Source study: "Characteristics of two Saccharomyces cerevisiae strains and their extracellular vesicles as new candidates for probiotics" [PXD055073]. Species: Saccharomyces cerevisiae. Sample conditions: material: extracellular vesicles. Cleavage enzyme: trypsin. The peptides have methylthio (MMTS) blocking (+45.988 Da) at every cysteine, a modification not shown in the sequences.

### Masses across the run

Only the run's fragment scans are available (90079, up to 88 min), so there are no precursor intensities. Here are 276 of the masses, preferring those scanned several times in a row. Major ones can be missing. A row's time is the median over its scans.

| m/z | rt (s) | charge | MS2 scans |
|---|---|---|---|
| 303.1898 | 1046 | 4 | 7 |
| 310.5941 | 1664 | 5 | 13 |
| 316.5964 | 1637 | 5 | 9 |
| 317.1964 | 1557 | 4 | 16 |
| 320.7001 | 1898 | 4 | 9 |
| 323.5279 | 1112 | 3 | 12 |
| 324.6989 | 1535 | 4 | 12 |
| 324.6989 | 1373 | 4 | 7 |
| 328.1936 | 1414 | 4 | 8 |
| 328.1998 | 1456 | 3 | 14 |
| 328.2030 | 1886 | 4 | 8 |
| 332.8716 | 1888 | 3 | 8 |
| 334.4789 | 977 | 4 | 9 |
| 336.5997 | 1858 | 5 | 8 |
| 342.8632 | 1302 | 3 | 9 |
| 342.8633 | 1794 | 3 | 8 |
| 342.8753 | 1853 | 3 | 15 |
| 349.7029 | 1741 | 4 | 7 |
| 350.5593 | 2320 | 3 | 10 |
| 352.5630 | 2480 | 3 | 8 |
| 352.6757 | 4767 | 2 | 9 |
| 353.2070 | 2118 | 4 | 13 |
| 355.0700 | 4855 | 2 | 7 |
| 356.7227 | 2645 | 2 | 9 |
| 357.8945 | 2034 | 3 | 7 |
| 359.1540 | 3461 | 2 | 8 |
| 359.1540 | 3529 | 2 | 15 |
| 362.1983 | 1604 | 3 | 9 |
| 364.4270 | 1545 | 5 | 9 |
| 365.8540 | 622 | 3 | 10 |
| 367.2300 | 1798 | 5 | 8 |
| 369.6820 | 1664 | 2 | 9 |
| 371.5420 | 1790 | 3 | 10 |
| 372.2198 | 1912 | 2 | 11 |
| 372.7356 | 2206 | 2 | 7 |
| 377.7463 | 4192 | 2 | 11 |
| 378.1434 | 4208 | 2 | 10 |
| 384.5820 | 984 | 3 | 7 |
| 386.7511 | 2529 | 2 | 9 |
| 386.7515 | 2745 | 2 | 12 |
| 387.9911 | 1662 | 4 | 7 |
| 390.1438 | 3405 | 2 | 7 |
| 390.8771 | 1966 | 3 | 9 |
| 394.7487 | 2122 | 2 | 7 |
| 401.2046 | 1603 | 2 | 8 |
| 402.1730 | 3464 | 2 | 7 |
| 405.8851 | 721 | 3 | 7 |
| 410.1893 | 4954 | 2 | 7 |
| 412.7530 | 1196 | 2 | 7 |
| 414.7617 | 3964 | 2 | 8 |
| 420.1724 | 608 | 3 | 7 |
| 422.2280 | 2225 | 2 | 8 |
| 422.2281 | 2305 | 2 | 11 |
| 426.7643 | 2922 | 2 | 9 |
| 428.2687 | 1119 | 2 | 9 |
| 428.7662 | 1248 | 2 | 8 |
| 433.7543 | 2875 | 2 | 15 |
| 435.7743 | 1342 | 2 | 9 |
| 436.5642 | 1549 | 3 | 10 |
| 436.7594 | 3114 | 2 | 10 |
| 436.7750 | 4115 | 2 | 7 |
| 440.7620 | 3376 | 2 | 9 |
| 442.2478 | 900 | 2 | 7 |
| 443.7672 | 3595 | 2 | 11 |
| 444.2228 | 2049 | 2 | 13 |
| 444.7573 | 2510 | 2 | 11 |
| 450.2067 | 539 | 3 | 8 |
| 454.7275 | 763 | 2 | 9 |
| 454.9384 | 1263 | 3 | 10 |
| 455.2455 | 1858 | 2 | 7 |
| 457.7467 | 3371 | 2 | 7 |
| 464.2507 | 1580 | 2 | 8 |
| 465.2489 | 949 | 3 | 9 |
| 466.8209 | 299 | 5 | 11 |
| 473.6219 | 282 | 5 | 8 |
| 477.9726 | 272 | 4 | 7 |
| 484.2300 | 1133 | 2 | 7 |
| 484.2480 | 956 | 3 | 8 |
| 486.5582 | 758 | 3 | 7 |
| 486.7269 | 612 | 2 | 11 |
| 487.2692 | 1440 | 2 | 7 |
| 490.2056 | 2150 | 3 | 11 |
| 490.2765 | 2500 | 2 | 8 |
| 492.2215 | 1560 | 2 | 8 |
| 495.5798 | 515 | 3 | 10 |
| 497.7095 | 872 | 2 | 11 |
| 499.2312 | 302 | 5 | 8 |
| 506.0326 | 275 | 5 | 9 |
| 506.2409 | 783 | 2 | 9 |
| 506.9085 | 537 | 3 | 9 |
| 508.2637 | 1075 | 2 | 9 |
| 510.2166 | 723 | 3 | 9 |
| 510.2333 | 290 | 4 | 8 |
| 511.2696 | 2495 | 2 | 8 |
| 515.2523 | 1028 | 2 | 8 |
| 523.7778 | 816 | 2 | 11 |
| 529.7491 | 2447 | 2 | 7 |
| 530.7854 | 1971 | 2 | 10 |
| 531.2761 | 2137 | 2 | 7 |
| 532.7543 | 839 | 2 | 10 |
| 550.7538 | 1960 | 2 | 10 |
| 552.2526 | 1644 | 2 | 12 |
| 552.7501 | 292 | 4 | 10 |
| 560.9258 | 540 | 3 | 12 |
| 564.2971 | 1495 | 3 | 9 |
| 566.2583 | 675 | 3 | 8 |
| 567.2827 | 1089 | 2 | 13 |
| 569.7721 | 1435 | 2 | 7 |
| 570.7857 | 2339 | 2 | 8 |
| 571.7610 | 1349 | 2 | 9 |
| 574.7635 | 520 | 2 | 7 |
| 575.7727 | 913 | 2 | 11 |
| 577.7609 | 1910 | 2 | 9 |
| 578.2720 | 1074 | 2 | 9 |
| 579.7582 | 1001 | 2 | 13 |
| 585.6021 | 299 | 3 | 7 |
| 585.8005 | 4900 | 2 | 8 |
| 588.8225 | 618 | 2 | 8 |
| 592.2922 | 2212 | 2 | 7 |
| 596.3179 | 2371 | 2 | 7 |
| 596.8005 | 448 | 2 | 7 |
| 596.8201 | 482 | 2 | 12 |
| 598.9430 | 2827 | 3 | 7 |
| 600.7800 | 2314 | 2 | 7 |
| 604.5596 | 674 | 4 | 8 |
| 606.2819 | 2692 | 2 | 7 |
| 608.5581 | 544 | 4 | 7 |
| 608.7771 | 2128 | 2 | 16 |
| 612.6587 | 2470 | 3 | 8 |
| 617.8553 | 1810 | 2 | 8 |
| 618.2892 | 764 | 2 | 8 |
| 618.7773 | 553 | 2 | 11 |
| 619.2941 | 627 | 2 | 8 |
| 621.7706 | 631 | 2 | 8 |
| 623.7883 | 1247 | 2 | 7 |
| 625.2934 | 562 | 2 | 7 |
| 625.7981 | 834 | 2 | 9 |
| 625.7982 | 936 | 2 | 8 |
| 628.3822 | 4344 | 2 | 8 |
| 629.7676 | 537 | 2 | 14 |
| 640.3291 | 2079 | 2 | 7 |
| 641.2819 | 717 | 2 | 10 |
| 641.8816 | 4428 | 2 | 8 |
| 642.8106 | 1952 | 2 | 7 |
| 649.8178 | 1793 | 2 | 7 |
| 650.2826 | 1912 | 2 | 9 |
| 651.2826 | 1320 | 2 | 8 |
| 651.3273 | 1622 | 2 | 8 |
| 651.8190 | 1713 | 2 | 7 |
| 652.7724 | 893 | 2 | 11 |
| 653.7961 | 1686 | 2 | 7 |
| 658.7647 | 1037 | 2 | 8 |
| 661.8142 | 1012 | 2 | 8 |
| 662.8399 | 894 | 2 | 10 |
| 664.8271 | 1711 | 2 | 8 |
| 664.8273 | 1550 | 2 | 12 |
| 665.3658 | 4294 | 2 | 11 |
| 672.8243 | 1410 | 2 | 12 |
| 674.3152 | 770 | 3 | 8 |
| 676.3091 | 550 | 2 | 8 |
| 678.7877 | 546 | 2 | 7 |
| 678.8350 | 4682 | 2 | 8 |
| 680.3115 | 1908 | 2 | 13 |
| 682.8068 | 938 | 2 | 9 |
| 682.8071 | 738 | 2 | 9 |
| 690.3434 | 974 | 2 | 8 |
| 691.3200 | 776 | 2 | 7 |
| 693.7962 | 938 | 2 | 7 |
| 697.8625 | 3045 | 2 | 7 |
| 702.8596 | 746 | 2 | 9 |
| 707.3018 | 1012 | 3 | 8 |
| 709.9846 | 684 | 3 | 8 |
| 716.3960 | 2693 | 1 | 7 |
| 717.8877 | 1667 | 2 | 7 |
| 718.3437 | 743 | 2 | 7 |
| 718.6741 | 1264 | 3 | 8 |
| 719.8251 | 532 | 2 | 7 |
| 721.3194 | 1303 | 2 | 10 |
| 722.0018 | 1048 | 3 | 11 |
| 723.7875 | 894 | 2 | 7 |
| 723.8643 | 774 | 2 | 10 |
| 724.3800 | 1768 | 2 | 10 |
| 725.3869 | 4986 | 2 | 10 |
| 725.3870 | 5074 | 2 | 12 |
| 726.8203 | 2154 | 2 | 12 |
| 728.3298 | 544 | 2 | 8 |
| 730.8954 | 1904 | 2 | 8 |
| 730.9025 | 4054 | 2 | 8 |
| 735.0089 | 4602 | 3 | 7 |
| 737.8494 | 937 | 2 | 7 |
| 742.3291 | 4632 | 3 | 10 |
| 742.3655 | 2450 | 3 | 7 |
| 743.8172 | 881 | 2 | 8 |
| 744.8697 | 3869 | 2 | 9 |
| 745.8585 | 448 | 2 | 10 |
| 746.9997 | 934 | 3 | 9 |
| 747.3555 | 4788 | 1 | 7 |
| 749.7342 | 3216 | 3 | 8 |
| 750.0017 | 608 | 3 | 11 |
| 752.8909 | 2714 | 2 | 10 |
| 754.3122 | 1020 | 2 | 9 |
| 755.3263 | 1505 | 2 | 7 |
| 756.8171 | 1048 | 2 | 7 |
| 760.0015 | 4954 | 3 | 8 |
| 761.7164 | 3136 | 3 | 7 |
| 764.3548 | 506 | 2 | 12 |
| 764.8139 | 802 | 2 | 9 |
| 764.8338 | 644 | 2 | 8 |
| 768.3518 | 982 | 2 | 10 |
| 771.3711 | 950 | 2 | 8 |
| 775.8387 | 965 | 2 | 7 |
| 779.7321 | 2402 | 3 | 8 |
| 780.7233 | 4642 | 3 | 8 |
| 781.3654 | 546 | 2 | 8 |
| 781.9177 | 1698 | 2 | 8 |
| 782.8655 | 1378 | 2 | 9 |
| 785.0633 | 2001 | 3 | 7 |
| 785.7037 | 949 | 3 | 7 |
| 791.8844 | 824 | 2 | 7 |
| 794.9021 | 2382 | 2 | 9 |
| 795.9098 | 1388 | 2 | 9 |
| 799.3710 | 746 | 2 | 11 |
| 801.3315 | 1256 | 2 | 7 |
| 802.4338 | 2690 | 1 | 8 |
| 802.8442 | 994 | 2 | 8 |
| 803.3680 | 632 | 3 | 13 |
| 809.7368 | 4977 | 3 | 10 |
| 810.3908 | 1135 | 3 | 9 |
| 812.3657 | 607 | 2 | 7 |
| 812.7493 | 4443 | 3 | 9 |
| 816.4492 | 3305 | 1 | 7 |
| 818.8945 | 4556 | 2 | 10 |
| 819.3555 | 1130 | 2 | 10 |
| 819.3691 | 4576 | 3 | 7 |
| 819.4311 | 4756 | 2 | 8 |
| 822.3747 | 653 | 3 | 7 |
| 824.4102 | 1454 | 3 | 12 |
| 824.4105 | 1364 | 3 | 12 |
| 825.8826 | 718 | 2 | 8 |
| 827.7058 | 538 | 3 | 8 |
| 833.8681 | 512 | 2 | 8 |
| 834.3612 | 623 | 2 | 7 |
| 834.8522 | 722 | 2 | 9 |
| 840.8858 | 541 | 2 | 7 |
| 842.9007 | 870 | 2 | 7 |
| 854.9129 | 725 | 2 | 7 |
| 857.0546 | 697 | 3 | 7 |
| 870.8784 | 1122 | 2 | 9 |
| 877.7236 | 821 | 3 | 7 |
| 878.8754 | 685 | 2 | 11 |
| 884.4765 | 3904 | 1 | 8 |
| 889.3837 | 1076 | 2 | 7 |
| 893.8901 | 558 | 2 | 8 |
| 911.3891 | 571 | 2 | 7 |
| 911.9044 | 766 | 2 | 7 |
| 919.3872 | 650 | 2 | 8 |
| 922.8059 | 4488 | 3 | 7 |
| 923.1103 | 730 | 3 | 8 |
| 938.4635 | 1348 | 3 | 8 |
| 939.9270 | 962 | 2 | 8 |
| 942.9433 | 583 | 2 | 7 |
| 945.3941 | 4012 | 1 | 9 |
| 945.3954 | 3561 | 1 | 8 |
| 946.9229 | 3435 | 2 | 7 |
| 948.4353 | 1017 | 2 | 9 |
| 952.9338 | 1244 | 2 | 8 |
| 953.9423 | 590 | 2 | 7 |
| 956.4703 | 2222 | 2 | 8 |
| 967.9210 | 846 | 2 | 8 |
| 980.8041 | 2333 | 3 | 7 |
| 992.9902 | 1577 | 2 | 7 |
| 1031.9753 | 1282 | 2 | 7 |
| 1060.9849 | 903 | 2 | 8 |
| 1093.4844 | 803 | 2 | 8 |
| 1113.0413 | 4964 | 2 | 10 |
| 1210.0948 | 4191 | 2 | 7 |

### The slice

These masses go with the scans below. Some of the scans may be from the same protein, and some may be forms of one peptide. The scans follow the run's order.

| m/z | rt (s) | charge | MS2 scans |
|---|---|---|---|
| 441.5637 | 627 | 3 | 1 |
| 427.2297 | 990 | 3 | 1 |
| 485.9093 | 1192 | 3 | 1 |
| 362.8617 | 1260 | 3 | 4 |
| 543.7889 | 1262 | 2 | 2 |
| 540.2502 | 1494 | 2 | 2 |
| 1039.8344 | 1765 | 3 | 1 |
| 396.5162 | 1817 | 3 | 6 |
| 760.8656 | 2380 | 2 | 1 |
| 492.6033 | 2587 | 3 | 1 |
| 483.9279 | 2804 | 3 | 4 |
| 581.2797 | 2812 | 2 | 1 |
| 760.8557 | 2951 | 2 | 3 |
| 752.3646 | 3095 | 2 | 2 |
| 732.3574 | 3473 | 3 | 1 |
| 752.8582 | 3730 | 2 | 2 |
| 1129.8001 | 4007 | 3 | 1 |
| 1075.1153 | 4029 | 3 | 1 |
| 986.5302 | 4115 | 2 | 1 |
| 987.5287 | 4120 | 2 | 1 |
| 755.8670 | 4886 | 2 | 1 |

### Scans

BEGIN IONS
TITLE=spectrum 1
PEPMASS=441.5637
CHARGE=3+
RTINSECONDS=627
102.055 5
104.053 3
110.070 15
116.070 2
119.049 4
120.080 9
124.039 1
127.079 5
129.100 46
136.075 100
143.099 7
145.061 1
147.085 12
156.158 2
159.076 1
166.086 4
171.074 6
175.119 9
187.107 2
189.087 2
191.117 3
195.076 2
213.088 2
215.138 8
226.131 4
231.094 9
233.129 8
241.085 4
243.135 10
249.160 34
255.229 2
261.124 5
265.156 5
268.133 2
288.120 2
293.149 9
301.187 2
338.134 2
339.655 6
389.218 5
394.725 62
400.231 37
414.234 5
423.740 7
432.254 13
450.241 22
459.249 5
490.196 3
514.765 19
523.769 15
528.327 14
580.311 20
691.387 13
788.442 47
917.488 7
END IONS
Ions assigned:
y1: 175.119
y3: 400.231
y4: 528.327
y5: 691.387
y6: 788.442
y6++: 394.725
y7: 917.488
y7++: 459.249
y8++: 523.769
y9++: 580.311
y7-H2O++: 450.241
y8-H2O++: 514.765
a2: 249.160
internal LE-CO: 215.138
internal PY-CO: 233.129
internal LE: 243.135
internal PY: 261.124
internal PYK: 389.218
immonium E: 102.055
immonium Y: 136.075
Peptide matches:
1) YLEEPYKPQR (confidence 99%)
Source protein: Putative aryl-alcohol dehydrogenase AAD16 (AAD16, Q02895)

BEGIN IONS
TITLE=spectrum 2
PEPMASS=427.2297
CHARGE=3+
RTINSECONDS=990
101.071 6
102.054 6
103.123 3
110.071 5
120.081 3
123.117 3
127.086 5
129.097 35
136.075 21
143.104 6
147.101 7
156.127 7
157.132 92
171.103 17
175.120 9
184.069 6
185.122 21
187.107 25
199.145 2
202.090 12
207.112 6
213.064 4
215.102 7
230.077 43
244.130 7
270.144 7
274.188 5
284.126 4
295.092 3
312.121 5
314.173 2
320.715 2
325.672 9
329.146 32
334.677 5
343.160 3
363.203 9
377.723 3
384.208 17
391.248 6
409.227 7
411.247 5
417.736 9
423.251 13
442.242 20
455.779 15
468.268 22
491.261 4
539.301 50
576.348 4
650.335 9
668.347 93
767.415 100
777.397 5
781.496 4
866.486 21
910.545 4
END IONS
Ions assigned:
y1: 175.120
y2: 274.188
y3: 411.247
y4: 468.268
y5: 539.301
y6: 668.347
y6++: 334.677
y7: 767.415
y7++: 384.208
y8: 866.486
y9++: 491.261
y6-H2O: 650.335
y6-H2O++: 325.672
a2: 157.132
internal DV-CO: 187.107
internal VV: 199.145
internal DV: 215.102
internal ND: 230.077
internal DVV: 314.173
internal NDV: 329.146
internal LND: 343.160
immonium E: 102.054
immonium H: 110.071
Peptide matches:
1) ALNDVVEAGHVR (confidence 99%)
Source protein: Putative aryl-alcohol dehydrogenase AAD16 (AAD16, Q02895)

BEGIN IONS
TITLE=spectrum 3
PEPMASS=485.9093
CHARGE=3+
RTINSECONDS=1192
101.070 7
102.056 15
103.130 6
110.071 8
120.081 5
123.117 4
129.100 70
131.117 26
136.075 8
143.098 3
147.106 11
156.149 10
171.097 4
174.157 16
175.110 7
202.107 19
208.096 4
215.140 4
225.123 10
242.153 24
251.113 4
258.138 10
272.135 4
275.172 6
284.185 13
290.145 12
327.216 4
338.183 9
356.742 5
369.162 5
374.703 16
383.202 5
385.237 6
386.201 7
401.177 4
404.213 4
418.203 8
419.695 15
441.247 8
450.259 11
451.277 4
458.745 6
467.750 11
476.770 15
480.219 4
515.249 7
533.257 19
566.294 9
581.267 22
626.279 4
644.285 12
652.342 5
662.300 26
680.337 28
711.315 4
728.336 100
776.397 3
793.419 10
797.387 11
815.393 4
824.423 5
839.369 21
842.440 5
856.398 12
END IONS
Ions assigned:
y2: 275.172
y3: 404.213
y4: 533.257
y5: 662.300
b3: 338.183
b5: 566.294
b6: 680.337
b7: 793.419
y3-H2O: 386.201
y4-H2O: 515.249
y5-H2O: 644.285
b7-NH3: 776.397
a6: 652.342
immonium Q: 101.070
immonium E: 102.056
immonium H: 110.071
Peptide matches:
1) SLHLDNLEEEQK selected as M+1 (confidence 99%)
Source protein: Putative aryl-alcohol dehydrogenase AAD16 (AAD16, Q02895)

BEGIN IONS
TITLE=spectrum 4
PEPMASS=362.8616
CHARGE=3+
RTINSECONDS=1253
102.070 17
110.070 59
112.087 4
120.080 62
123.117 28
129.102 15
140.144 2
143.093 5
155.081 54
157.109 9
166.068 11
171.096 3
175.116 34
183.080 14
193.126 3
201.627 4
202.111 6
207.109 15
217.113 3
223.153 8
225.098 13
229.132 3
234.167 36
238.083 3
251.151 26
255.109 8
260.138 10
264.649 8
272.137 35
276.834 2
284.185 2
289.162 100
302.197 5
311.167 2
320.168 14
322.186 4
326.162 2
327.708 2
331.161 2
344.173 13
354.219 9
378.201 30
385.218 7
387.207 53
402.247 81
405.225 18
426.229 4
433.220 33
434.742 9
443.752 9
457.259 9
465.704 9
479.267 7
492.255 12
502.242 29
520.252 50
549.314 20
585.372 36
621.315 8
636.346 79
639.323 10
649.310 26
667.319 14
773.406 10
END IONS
Ions assigned:
y1: 175.116
y2: 289.162
y3: 402.247
y3++: 201.627
y4: 549.314
y5: 636.346
y6: 773.406
y6++: 387.207
y7++: 443.752
y8++: 479.267
y1-H2O: 157.109
y2-NH3: 272.137
y3-NH3: 385.218
y6-H2O++: 378.201
y7-H2O++: 434.742
b4-H2O: 433.220
b4-H2O++: 217.113
b5-H2O: 520.252
b6-H2O: 667.319
internal HS: 225.098
internal LH: 251.151
internal ALH: 322.186
immonium H: 110.070
immonium R-NH3: 112.087
immonium F: 120.080
Peptide matches:
1) EALHSFLNR (confidence 99%)
Source protein: Lysophospholipase 1 (PLB1, P39105)

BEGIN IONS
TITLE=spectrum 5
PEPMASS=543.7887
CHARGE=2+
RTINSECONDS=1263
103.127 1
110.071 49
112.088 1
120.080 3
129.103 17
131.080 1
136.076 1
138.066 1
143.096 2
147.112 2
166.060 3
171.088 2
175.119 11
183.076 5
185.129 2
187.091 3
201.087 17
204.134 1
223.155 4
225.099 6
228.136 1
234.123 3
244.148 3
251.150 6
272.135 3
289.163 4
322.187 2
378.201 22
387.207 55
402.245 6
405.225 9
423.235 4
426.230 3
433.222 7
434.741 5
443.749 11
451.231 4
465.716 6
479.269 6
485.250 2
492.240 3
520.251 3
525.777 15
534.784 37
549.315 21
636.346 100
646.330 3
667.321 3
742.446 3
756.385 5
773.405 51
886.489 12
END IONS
Same neutral mass as scan 4, in a different charge state and at about the same time. Shared peaks include that scan's y2, y3, y4, y5, y6, y6++, y7++ and y8++.
Ions assigned:
y1: 175.119
y2: 289.163
y3: 402.245
y4: 549.315
y5: 636.346
y6: 773.405
y6++: 387.207
y7: 886.489
y7++: 443.749
y8++: 479.269
b2: 201.087
b4: 451.231
y2-NH3: 272.135
y6-NH3: 756.385
y6-H2O++: 378.201
y7-H2O++: 434.741
b2-H2O: 183.076
b4-H2O: 433.222
b5-H2O: 520.251
b6-H2O: 667.321
a4: 423.235
precursor-H2O++: 534.784
internal AL: 185.129
internal LH-CO: 223.155
internal HS: 225.099
internal LN: 228.136
internal LH: 251.150
internal ALH: 322.187
internal LHSF: 485.250
immonium H: 110.071
immonium R-NH3: 112.088
immonium F: 120.080
Peptide matches:
1) EALHSFLNR (confidence 99%)
Source protein: Lysophospholipase 1 (PLB1, P39105)

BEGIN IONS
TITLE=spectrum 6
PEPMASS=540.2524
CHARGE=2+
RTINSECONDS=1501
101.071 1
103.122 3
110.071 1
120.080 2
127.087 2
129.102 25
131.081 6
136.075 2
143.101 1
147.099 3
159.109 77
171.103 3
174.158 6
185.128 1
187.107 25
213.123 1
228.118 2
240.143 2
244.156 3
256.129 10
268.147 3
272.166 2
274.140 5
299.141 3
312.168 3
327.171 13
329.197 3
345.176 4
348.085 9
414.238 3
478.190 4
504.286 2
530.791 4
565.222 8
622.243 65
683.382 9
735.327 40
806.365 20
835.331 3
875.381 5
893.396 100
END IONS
Ions assigned:
y3: 329.197
y4: 478.190
y5: 565.222
y6: 622.243
y7: 735.327
y8: 806.365
y9: 893.396
b2: 187.107
b3: 274.140
b4: 345.176
y3-NH3: 312.168
y9-H2O: 875.381
b3-H2O: 256.129
internal AL: 185.128
Peptide matches:
1) SVSALGSCGPR (confidence 99%)

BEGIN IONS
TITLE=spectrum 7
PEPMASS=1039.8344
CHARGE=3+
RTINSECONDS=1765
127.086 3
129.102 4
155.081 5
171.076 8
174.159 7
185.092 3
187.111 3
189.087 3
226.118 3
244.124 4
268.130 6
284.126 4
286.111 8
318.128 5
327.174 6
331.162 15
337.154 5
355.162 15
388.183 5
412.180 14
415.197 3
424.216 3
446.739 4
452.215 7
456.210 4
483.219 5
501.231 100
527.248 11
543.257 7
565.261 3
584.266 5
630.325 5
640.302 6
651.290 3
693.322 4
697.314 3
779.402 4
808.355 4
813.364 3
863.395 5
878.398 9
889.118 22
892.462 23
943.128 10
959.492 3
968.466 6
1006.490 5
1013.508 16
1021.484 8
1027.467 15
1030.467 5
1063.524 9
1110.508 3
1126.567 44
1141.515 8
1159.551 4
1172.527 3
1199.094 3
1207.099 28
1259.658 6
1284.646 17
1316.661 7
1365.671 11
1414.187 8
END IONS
Ions assigned: none made
Peptide matches: unknown

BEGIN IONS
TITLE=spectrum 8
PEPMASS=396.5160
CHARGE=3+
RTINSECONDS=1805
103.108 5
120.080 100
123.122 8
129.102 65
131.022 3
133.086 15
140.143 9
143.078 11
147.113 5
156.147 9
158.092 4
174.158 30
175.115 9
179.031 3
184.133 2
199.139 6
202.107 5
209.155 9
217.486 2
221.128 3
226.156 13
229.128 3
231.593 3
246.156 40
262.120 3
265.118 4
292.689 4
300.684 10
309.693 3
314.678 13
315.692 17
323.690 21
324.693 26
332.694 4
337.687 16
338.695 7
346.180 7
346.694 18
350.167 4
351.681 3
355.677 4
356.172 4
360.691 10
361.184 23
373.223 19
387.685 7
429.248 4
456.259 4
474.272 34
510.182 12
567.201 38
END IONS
Ions assigned:
y2: 246.156
y3: 361.184
y4: 510.182
y5: 567.201
b2: 226.156
b4: 474.272
y1-NH3: 158.092
y2-NH3: 229.128
b4-H2O: 456.259
immonium F: 120.080
Peptide matches:
1) KPTFFGCDAR (confidence 99%)
Source protein: Lysophospholipase 1 (PLB1, P39105)

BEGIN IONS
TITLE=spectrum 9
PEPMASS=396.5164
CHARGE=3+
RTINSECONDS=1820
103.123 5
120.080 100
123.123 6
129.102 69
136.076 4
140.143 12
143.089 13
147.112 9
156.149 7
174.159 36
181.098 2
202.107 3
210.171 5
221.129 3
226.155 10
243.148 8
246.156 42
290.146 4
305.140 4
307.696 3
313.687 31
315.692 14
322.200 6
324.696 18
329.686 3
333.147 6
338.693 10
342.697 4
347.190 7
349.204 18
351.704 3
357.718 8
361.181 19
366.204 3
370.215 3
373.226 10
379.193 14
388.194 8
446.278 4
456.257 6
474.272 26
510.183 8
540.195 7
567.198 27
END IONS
Same precursor as scan 8 and at about the same time. Shared peaks include scan 8's b2, b4, y2, y3, y4 and y5.
Ions assigned:
y2: 246.156
y3: 361.181
y3++: 181.098
y4: 510.183
y5: 567.198
b2: 226.155
b4: 474.272
b4-H2O: 456.257
a4: 446.278
immonium F: 120.080
Peptide matches:
1) KPTFFGCDAR (confidence 99%)
Source protein: Lysophospholipase 1 (PLB1, P39105)

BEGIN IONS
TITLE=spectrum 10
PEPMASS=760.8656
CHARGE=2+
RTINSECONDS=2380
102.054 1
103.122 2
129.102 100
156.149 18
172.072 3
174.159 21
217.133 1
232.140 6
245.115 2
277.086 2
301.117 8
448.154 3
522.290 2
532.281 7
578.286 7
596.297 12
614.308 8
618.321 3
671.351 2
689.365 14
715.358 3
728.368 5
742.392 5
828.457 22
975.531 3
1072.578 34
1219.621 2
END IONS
Ions assigned:
y2: 232.140
y6: 618.321
y8: 828.457
y9: 975.531
y10: 1072.578
y11: 1219.621
b2: 172.072
b3: 301.117
b4: 448.154
precursor-CH4SO++: 728.368
immonium E: 102.054
Peptide matches:
1) NGEM[+15.9949]PFPITVADGR selected as M+1 (confidence 99%)
Source protein: Lysophospholipase 1 (PLB1, P39105)

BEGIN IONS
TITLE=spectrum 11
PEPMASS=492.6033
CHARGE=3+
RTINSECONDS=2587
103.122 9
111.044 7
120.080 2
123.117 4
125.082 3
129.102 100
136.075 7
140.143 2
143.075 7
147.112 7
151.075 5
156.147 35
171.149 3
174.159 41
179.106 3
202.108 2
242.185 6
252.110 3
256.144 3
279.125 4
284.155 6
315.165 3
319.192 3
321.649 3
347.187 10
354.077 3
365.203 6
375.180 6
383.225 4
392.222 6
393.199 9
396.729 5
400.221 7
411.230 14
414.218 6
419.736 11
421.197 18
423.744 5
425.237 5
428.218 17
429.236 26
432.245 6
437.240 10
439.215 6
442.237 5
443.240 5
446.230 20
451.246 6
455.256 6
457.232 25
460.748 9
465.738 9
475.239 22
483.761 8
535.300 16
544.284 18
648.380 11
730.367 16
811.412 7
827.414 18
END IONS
Ions assigned:
y5: 544.284
y6: 730.367
y7: 827.414
y7++: 414.218
b2: 252.110
b5: 535.300
b6: 648.380
b3-H2O: 347.187
Peptide matches:
1) HNIGLLPWSPNAR selected as M+1 (confidence 70%)
Source protein: Putative aryl-alcohol dehydrogenase AAD16 (AAD16, Q02895), if the peptide is right

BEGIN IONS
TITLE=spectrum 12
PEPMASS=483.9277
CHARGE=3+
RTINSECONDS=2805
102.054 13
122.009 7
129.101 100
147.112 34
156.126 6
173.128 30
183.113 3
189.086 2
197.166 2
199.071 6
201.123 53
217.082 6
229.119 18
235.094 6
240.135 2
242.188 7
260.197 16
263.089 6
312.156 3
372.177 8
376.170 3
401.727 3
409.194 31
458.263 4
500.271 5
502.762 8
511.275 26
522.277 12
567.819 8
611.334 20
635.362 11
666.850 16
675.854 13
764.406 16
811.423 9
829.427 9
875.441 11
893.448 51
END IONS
Ions assigned:
y1: 147.112
y2: 260.197
y3: 409.194
y4: 522.277
y5: 635.362
y6: 764.406
y7: 893.448
y8++: 511.275
y9++: 567.819
y10++: 611.334
y11++: 675.854
b2: 229.119
y1-H2O: 129.101
y2-H2O: 242.188
y7-H2O: 875.441
y8-NH3++: 502.762
y11-H2O++: 666.850
a2: 201.123
internal ES-CO: 189.086
internal ES-H2O: 199.071
internal ES: 217.082
internal IC-CO: 235.094
internal IC: 263.089
internal EEL: 372.177
internal LIC: 376.170
internal ESLK: 458.263
internal LKEE: 500.271
immonium E: 102.054
Peptide matches:
1) VESLKEELICLK (confidence 50%)
2) VESLKEELLCLK (confidence 50%)

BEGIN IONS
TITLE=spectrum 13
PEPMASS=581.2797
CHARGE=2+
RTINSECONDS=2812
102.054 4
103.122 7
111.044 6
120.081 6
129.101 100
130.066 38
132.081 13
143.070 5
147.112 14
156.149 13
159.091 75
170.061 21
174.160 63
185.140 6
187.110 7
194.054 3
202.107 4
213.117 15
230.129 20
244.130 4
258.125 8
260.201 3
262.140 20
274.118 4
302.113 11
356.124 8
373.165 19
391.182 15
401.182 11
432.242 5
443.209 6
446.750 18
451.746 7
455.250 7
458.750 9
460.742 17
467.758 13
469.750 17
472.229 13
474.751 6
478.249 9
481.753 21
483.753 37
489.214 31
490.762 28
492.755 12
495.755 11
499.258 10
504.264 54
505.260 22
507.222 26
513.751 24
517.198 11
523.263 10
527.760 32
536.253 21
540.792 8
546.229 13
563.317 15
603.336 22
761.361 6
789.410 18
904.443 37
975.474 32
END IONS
Ions assigned:
y1: 147.112
y2: 262.140
y3: 391.182
y4: 504.264
y5: 603.336
y6: 789.410
y7: 904.443
y8: 975.474
b2: 258.125
y1-H2O: 129.101
y2-H2O: 244.130
y3-H2O: 373.165
a2: 230.129
internal DWV: 401.182
immonium E: 102.054
immonium W: 159.091
Peptide matches:
1) WADWVIEDK (confidence 99%)
Source protein: Putative aryl-alcohol dehydrogenase AAD16 (AAD16, Q02895)

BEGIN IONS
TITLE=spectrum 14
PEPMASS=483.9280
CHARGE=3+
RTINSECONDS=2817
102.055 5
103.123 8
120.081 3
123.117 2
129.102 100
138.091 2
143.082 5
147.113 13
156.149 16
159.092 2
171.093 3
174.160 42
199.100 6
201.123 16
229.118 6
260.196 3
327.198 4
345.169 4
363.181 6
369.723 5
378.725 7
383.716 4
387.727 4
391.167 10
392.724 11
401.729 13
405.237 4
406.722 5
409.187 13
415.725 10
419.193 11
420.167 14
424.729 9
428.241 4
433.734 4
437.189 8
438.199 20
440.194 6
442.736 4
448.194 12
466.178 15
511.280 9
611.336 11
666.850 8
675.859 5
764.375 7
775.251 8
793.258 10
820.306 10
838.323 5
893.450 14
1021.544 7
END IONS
Ions assigned:
y1: 147.113
y2: 260.196
y3: 409.187
y7: 893.450
y8: 1021.544
y8++: 511.280
y10++: 611.336
y11++: 675.859
b2: 229.118
y1-H2O: 129.102
y11-H2O++: 666.850
a2: 201.123
immonium E: 102.055
Peptide matches:
1) VESLKEELICLK (confidence 50%)
2) VESLKEELLCLK (confidence 50%)

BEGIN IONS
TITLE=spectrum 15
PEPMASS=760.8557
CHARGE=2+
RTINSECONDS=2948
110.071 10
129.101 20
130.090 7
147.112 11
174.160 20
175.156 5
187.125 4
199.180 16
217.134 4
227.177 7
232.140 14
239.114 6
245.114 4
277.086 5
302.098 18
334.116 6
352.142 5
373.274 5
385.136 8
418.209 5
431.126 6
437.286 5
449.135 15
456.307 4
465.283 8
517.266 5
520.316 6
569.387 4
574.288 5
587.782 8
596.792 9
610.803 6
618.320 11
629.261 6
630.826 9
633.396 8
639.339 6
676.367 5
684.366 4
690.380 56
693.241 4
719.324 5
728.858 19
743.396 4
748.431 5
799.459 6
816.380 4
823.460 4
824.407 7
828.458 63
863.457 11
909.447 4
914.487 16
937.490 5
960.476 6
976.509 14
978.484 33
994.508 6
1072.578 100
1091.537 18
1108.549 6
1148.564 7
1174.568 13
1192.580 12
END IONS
Ions assigned:
y2: 232.140
y4: 418.209
y6: 618.320
y8: 828.458
y10: 1072.578
b3: 302.098
b4: 449.135
b4-CH4SO: 385.136
b4-H2O: 431.126
b6-CH4SO: 629.261
precursor-CH4SO++: 728.858
Peptide matches:
1) N[+0.9840]GEM[+15.9949]PFPITVADGR (confidence 98%)
Source protein: Lysophospholipase 1 (PLB1, P39105)

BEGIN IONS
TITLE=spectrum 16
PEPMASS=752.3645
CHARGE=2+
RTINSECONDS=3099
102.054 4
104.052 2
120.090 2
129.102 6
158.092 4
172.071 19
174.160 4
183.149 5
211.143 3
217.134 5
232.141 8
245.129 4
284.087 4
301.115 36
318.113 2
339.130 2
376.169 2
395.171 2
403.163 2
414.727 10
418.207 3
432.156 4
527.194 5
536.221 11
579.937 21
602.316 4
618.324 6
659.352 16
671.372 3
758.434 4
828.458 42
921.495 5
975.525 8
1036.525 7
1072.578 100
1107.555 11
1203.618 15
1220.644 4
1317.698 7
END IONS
Compared with scan 15, the neutral mass is about 16.98 Da lighter. Recurring here: that scan's y2, y4, y6, y8 and y10. Moved by the same mass: that scan's b4 to 432.156.
Ions assigned:
y2: 232.141
y4: 418.207
y6: 618.324
y8: 828.458
y8++: 414.727
y9: 975.525
y10: 1072.578
y11: 1203.618
y11++: 602.316
b2: 172.071
b3: 301.115
b4: 432.156
y1-NH3: 158.092
b3-NH3: 284.087
internal PI-CO: 183.149
internal PI: 211.143
internal PF-CO: 217.134
internal PF: 245.129
internal GEM: 318.113
internal MPF: 376.169
immonium E: 102.054
immonium M: 104.052
Peptide matches:
1) NGEMPFPITVADGR (confidence 99%)
Source protein: Lysophospholipase 1 (PLB1, P39105)

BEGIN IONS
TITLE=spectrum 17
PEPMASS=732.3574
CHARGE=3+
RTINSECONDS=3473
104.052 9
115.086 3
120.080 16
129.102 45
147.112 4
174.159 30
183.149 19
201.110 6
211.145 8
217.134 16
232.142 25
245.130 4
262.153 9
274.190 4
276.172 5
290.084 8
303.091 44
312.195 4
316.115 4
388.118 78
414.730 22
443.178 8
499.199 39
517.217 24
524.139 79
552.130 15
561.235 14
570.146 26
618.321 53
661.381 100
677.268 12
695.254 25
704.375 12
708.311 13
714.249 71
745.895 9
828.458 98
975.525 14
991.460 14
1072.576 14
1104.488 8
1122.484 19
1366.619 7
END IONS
Ions assigned:
y2: 232.142
y6: 618.321
y8: 828.458
y8++: 414.730
y9: 975.525
y10: 1072.576
b3: 316.115
b10: 1122.484
b12: 1366.619
b10-H2O: 1104.488
immonium M: 104.052
immonium F: 120.080
Peptide matches:
1) EADVFKN[+0.9840]GEMPFPITVADGR selected as M+1 (confidence 85%)
Source protein: Lysophospholipase 1 (PLB1, P39105)

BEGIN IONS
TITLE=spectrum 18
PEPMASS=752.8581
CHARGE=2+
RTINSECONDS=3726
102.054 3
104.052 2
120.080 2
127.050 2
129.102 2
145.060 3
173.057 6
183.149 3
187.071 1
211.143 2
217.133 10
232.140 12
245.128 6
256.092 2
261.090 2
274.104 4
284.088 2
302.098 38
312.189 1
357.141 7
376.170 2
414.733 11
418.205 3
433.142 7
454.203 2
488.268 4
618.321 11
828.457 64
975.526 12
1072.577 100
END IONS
Relative to scan 16, this peptide measures about 0.99 Da heavier. Shared peaks include that scan's y2, y4, y6, y8, y8++, y9 and y10. Shifted by that mass: scan 16's b2 to 173.057, b3 to 302.098, b4 to 433.142.
Ions assigned:
y2: 232.140
y4: 418.205
y6: 618.321
y8: 828.457
y8++: 414.733
y9: 975.526
y9++: 488.268
y10: 1072.577
b2: 173.057
b3: 302.098
b4: 433.142
b3-H2O: 284.088
a2: 145.060
a3: 274.104
internal PI-CO: 183.149
internal GE: 187.071
internal PI: 211.143
internal PF-CO: 217.133
internal PF: 245.128
internal EM: 261.090
internal MPF: 376.170
immonium E: 102.054
immonium M: 104.052
immonium F: 120.080
Peptide matches:
1) N[+0.9840]GEMPFPITVADGR (confidence 98%)
Source protein: Lysophospholipase 1 (PLB1, P39105)

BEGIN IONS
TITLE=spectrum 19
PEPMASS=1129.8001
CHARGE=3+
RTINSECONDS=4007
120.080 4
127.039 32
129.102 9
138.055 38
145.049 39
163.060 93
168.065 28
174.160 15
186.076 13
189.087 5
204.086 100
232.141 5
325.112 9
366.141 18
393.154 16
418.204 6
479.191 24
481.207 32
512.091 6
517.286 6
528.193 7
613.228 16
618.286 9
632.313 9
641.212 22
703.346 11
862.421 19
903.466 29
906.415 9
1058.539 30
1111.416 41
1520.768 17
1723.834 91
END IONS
Ions assigned: none made
Peptide matches: no confident match

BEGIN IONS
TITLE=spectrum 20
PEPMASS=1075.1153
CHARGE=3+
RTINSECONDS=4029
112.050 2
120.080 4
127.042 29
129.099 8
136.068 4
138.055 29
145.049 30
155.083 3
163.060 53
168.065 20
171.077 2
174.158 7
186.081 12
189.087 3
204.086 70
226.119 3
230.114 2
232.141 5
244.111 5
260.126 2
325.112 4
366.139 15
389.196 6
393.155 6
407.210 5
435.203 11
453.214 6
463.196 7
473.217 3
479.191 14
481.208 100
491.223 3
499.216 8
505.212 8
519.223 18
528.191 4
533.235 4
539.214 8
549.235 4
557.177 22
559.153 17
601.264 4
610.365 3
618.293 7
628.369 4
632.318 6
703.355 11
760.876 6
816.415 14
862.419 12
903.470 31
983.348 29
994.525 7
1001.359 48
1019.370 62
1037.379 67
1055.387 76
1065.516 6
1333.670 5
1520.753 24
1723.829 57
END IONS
Ions assigned:
y2: 232.141
y5: 632.318
y6: 703.355
y8: 903.470
b5: 505.212
b6: 618.293
b6-NH3: 601.264
oxonium HexNAc fragment: 138.055
oxonium HexNAc-2H2O: 168.065
oxonium HexNAc: 204.086
oxonium HexHexNAc: 366.139
oxonium Hex2HexNAc: 528.191
Y0++: 760.876
Y1++: 862.419
Y0: 1520.753
Y1: 1723.829
immonium F: 120.080
Peptide matches:
1) DAGFN[+1702.5813]ISLADVWGR (confidence 90%)
Source protein: Lysophospholipase 1 (PLB1, P39105)

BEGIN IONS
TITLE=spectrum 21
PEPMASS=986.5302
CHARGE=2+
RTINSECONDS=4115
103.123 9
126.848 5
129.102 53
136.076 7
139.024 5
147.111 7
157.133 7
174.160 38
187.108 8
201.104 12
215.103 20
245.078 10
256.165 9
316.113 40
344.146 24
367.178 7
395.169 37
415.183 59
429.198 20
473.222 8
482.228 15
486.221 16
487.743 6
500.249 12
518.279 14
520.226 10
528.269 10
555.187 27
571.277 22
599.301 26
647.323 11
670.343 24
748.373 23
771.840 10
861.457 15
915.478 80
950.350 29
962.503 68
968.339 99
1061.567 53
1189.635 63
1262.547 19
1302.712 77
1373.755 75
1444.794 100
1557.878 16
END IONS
Ions assigned:
y1: 147.111
y4: 518.279
y5: 647.323
y6: 748.373
y7: 861.457
y8: 962.503
y9: 1061.567
y10: 1189.635
y11: 1302.712
y12: 1373.755
y13: 1444.794
y14: 1557.878
b2: 215.103
b3: 344.146
b4: 415.183
b5: 528.269
b6: 599.301
b7: 670.343
y1-H2O: 129.102
a2: 187.108
internal DE: 245.078
internal AIA: 256.165
internal DEA: 316.113
internal DEAI: 429.198
internal LTEE: 473.222
Peptide matches:
1) VDEAIAALQVTLTEEEIK (confidence 99%)
Source protein: Putative aryl-alcohol dehydrogenase AAD16 (AAD16, Q02895)

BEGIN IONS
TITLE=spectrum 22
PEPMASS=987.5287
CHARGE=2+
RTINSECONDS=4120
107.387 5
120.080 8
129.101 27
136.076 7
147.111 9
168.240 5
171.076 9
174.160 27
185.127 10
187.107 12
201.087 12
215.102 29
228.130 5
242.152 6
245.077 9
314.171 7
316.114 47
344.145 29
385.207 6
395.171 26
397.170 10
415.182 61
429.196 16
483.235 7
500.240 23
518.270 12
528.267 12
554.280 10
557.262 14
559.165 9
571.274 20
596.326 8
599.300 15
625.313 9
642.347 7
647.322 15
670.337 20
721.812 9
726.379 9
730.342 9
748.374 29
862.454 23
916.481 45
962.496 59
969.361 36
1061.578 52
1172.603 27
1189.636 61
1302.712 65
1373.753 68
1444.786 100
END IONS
Ions assigned:
y1: 147.111
y5: 647.322
y6: 748.374
y8: 962.496
y9: 1061.578
y10: 1189.636
y11: 1302.712
y12: 1373.753
y13: 1444.786
b2: 215.102
b3: 344.145
b4: 415.182
b5: 528.267
b6: 599.300
b7: 670.337
y1-H2O: 129.101
y10-NH3: 1172.603
b4-H2O: 397.170
a2: 187.107
a7: 642.347
internal AI: 185.127
internal EA: 201.087
internal LQ: 242.152
internal DE: 245.077
internal EAI: 314.171
internal DEA: 316.114
internal EAIA: 385.207
internal DEAI: 429.196
Peptide matches:
1) VDEAIAALQVTLTEEEIK selected as M+2 (confidence 99%)
Source protein: Putative aryl-alcohol dehydrogenase AAD16 (AAD16, Q02895)

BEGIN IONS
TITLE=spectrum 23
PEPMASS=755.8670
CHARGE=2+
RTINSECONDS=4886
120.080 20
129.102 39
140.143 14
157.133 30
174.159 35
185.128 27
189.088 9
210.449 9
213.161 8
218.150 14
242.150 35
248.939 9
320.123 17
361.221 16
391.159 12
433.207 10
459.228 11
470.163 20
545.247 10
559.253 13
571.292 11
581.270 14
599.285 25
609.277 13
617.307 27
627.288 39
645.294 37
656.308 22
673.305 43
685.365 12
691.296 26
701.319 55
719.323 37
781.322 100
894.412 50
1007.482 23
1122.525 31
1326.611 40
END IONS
Ions assigned:
y2: 218.150
y7: 781.322
y7++: 391.159
y8: 894.412
y9: 1007.482
y10: 1122.525
y12: 1326.611
b2: 185.128
b3: 242.150
y1-H2O: 129.102
a2: 157.133
internal GFD: 320.123
internal GFDL: 433.207
immonium F: 120.080
Peptide matches:
1) IAGFDLIGCIDEAK (confidence 99%)
Source protein: Proteasome subunit beta type-3 (PUP3, P25451)

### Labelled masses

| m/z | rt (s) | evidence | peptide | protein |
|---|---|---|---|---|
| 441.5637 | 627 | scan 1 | YLEEPYKPQR | AAD16 |
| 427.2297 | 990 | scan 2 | ALNDVVEAGHVR | AAD16 |
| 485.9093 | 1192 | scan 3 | SLHLDNLEEEQK selected as M+1 | AAD16 |
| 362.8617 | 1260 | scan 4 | EALHSFLNR | PLB1 |
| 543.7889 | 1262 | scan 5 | EALHSFLNR | PLB1 |
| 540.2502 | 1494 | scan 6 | SVSALGSCGPR | - |
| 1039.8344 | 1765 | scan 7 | unknown | - |
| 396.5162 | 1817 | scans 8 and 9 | KPTFFGCDAR | PLB1 |
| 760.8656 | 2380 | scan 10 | NGEM[+15.9949]PFPITVADGR selected as M+1 | PLB1 |
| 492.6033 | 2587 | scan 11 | HNIGLLPWSPNAR selected as M+1 (uncertain) | AAD16, if the peptide is right |
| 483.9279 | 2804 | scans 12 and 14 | VESLKEELICLK (I or L uncertain) | - |
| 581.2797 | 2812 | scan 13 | WADWVIEDK | AAD16 |
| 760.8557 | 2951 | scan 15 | N[+0.9840]GEM[+15.9949]PFPITVADGR | PLB1 |
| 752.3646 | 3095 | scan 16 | NGEMPFPITVADGR | PLB1 |
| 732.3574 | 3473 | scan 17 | EADVFKN[+0.9840]GEMPFPITVADGR selected as M+1 | PLB1 |
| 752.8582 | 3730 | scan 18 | N[+0.9840]GEMPFPITVADGR | PLB1 |
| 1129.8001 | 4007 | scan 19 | unknown | - |
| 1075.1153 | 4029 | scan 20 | DAGFN[+1702.5813]ISLADVWGR | PLB1 |
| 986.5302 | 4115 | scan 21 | VDEAIAALQVTLTEEEIK | AAD16 |
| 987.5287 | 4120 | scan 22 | VDEAIAALQVTLTEEEIK selected as M+2 | AAD16 |
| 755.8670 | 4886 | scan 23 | IAGFDLIGCIDEAK | PUP3 |

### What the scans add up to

- Scans 1, 2, 3, 13, 21 and 22: 5 peptides of Putative aryl-alcohol dehydrogenase AAD16 (AAD16, Q02895). These scans cover residues 31-39, 162-173, 259-270 and 312-339 of its 342 residues. Scan 11 may belong here too.
- Scans 4, 5, 8, 9, 10, 15, 16, 17, 18 and 20: 5 peptides of Lysophospholipase 1 (PLB1, P39105). These scans cover residues 66-74, 211-224, 248-267 and 479-488 of its 664 residues.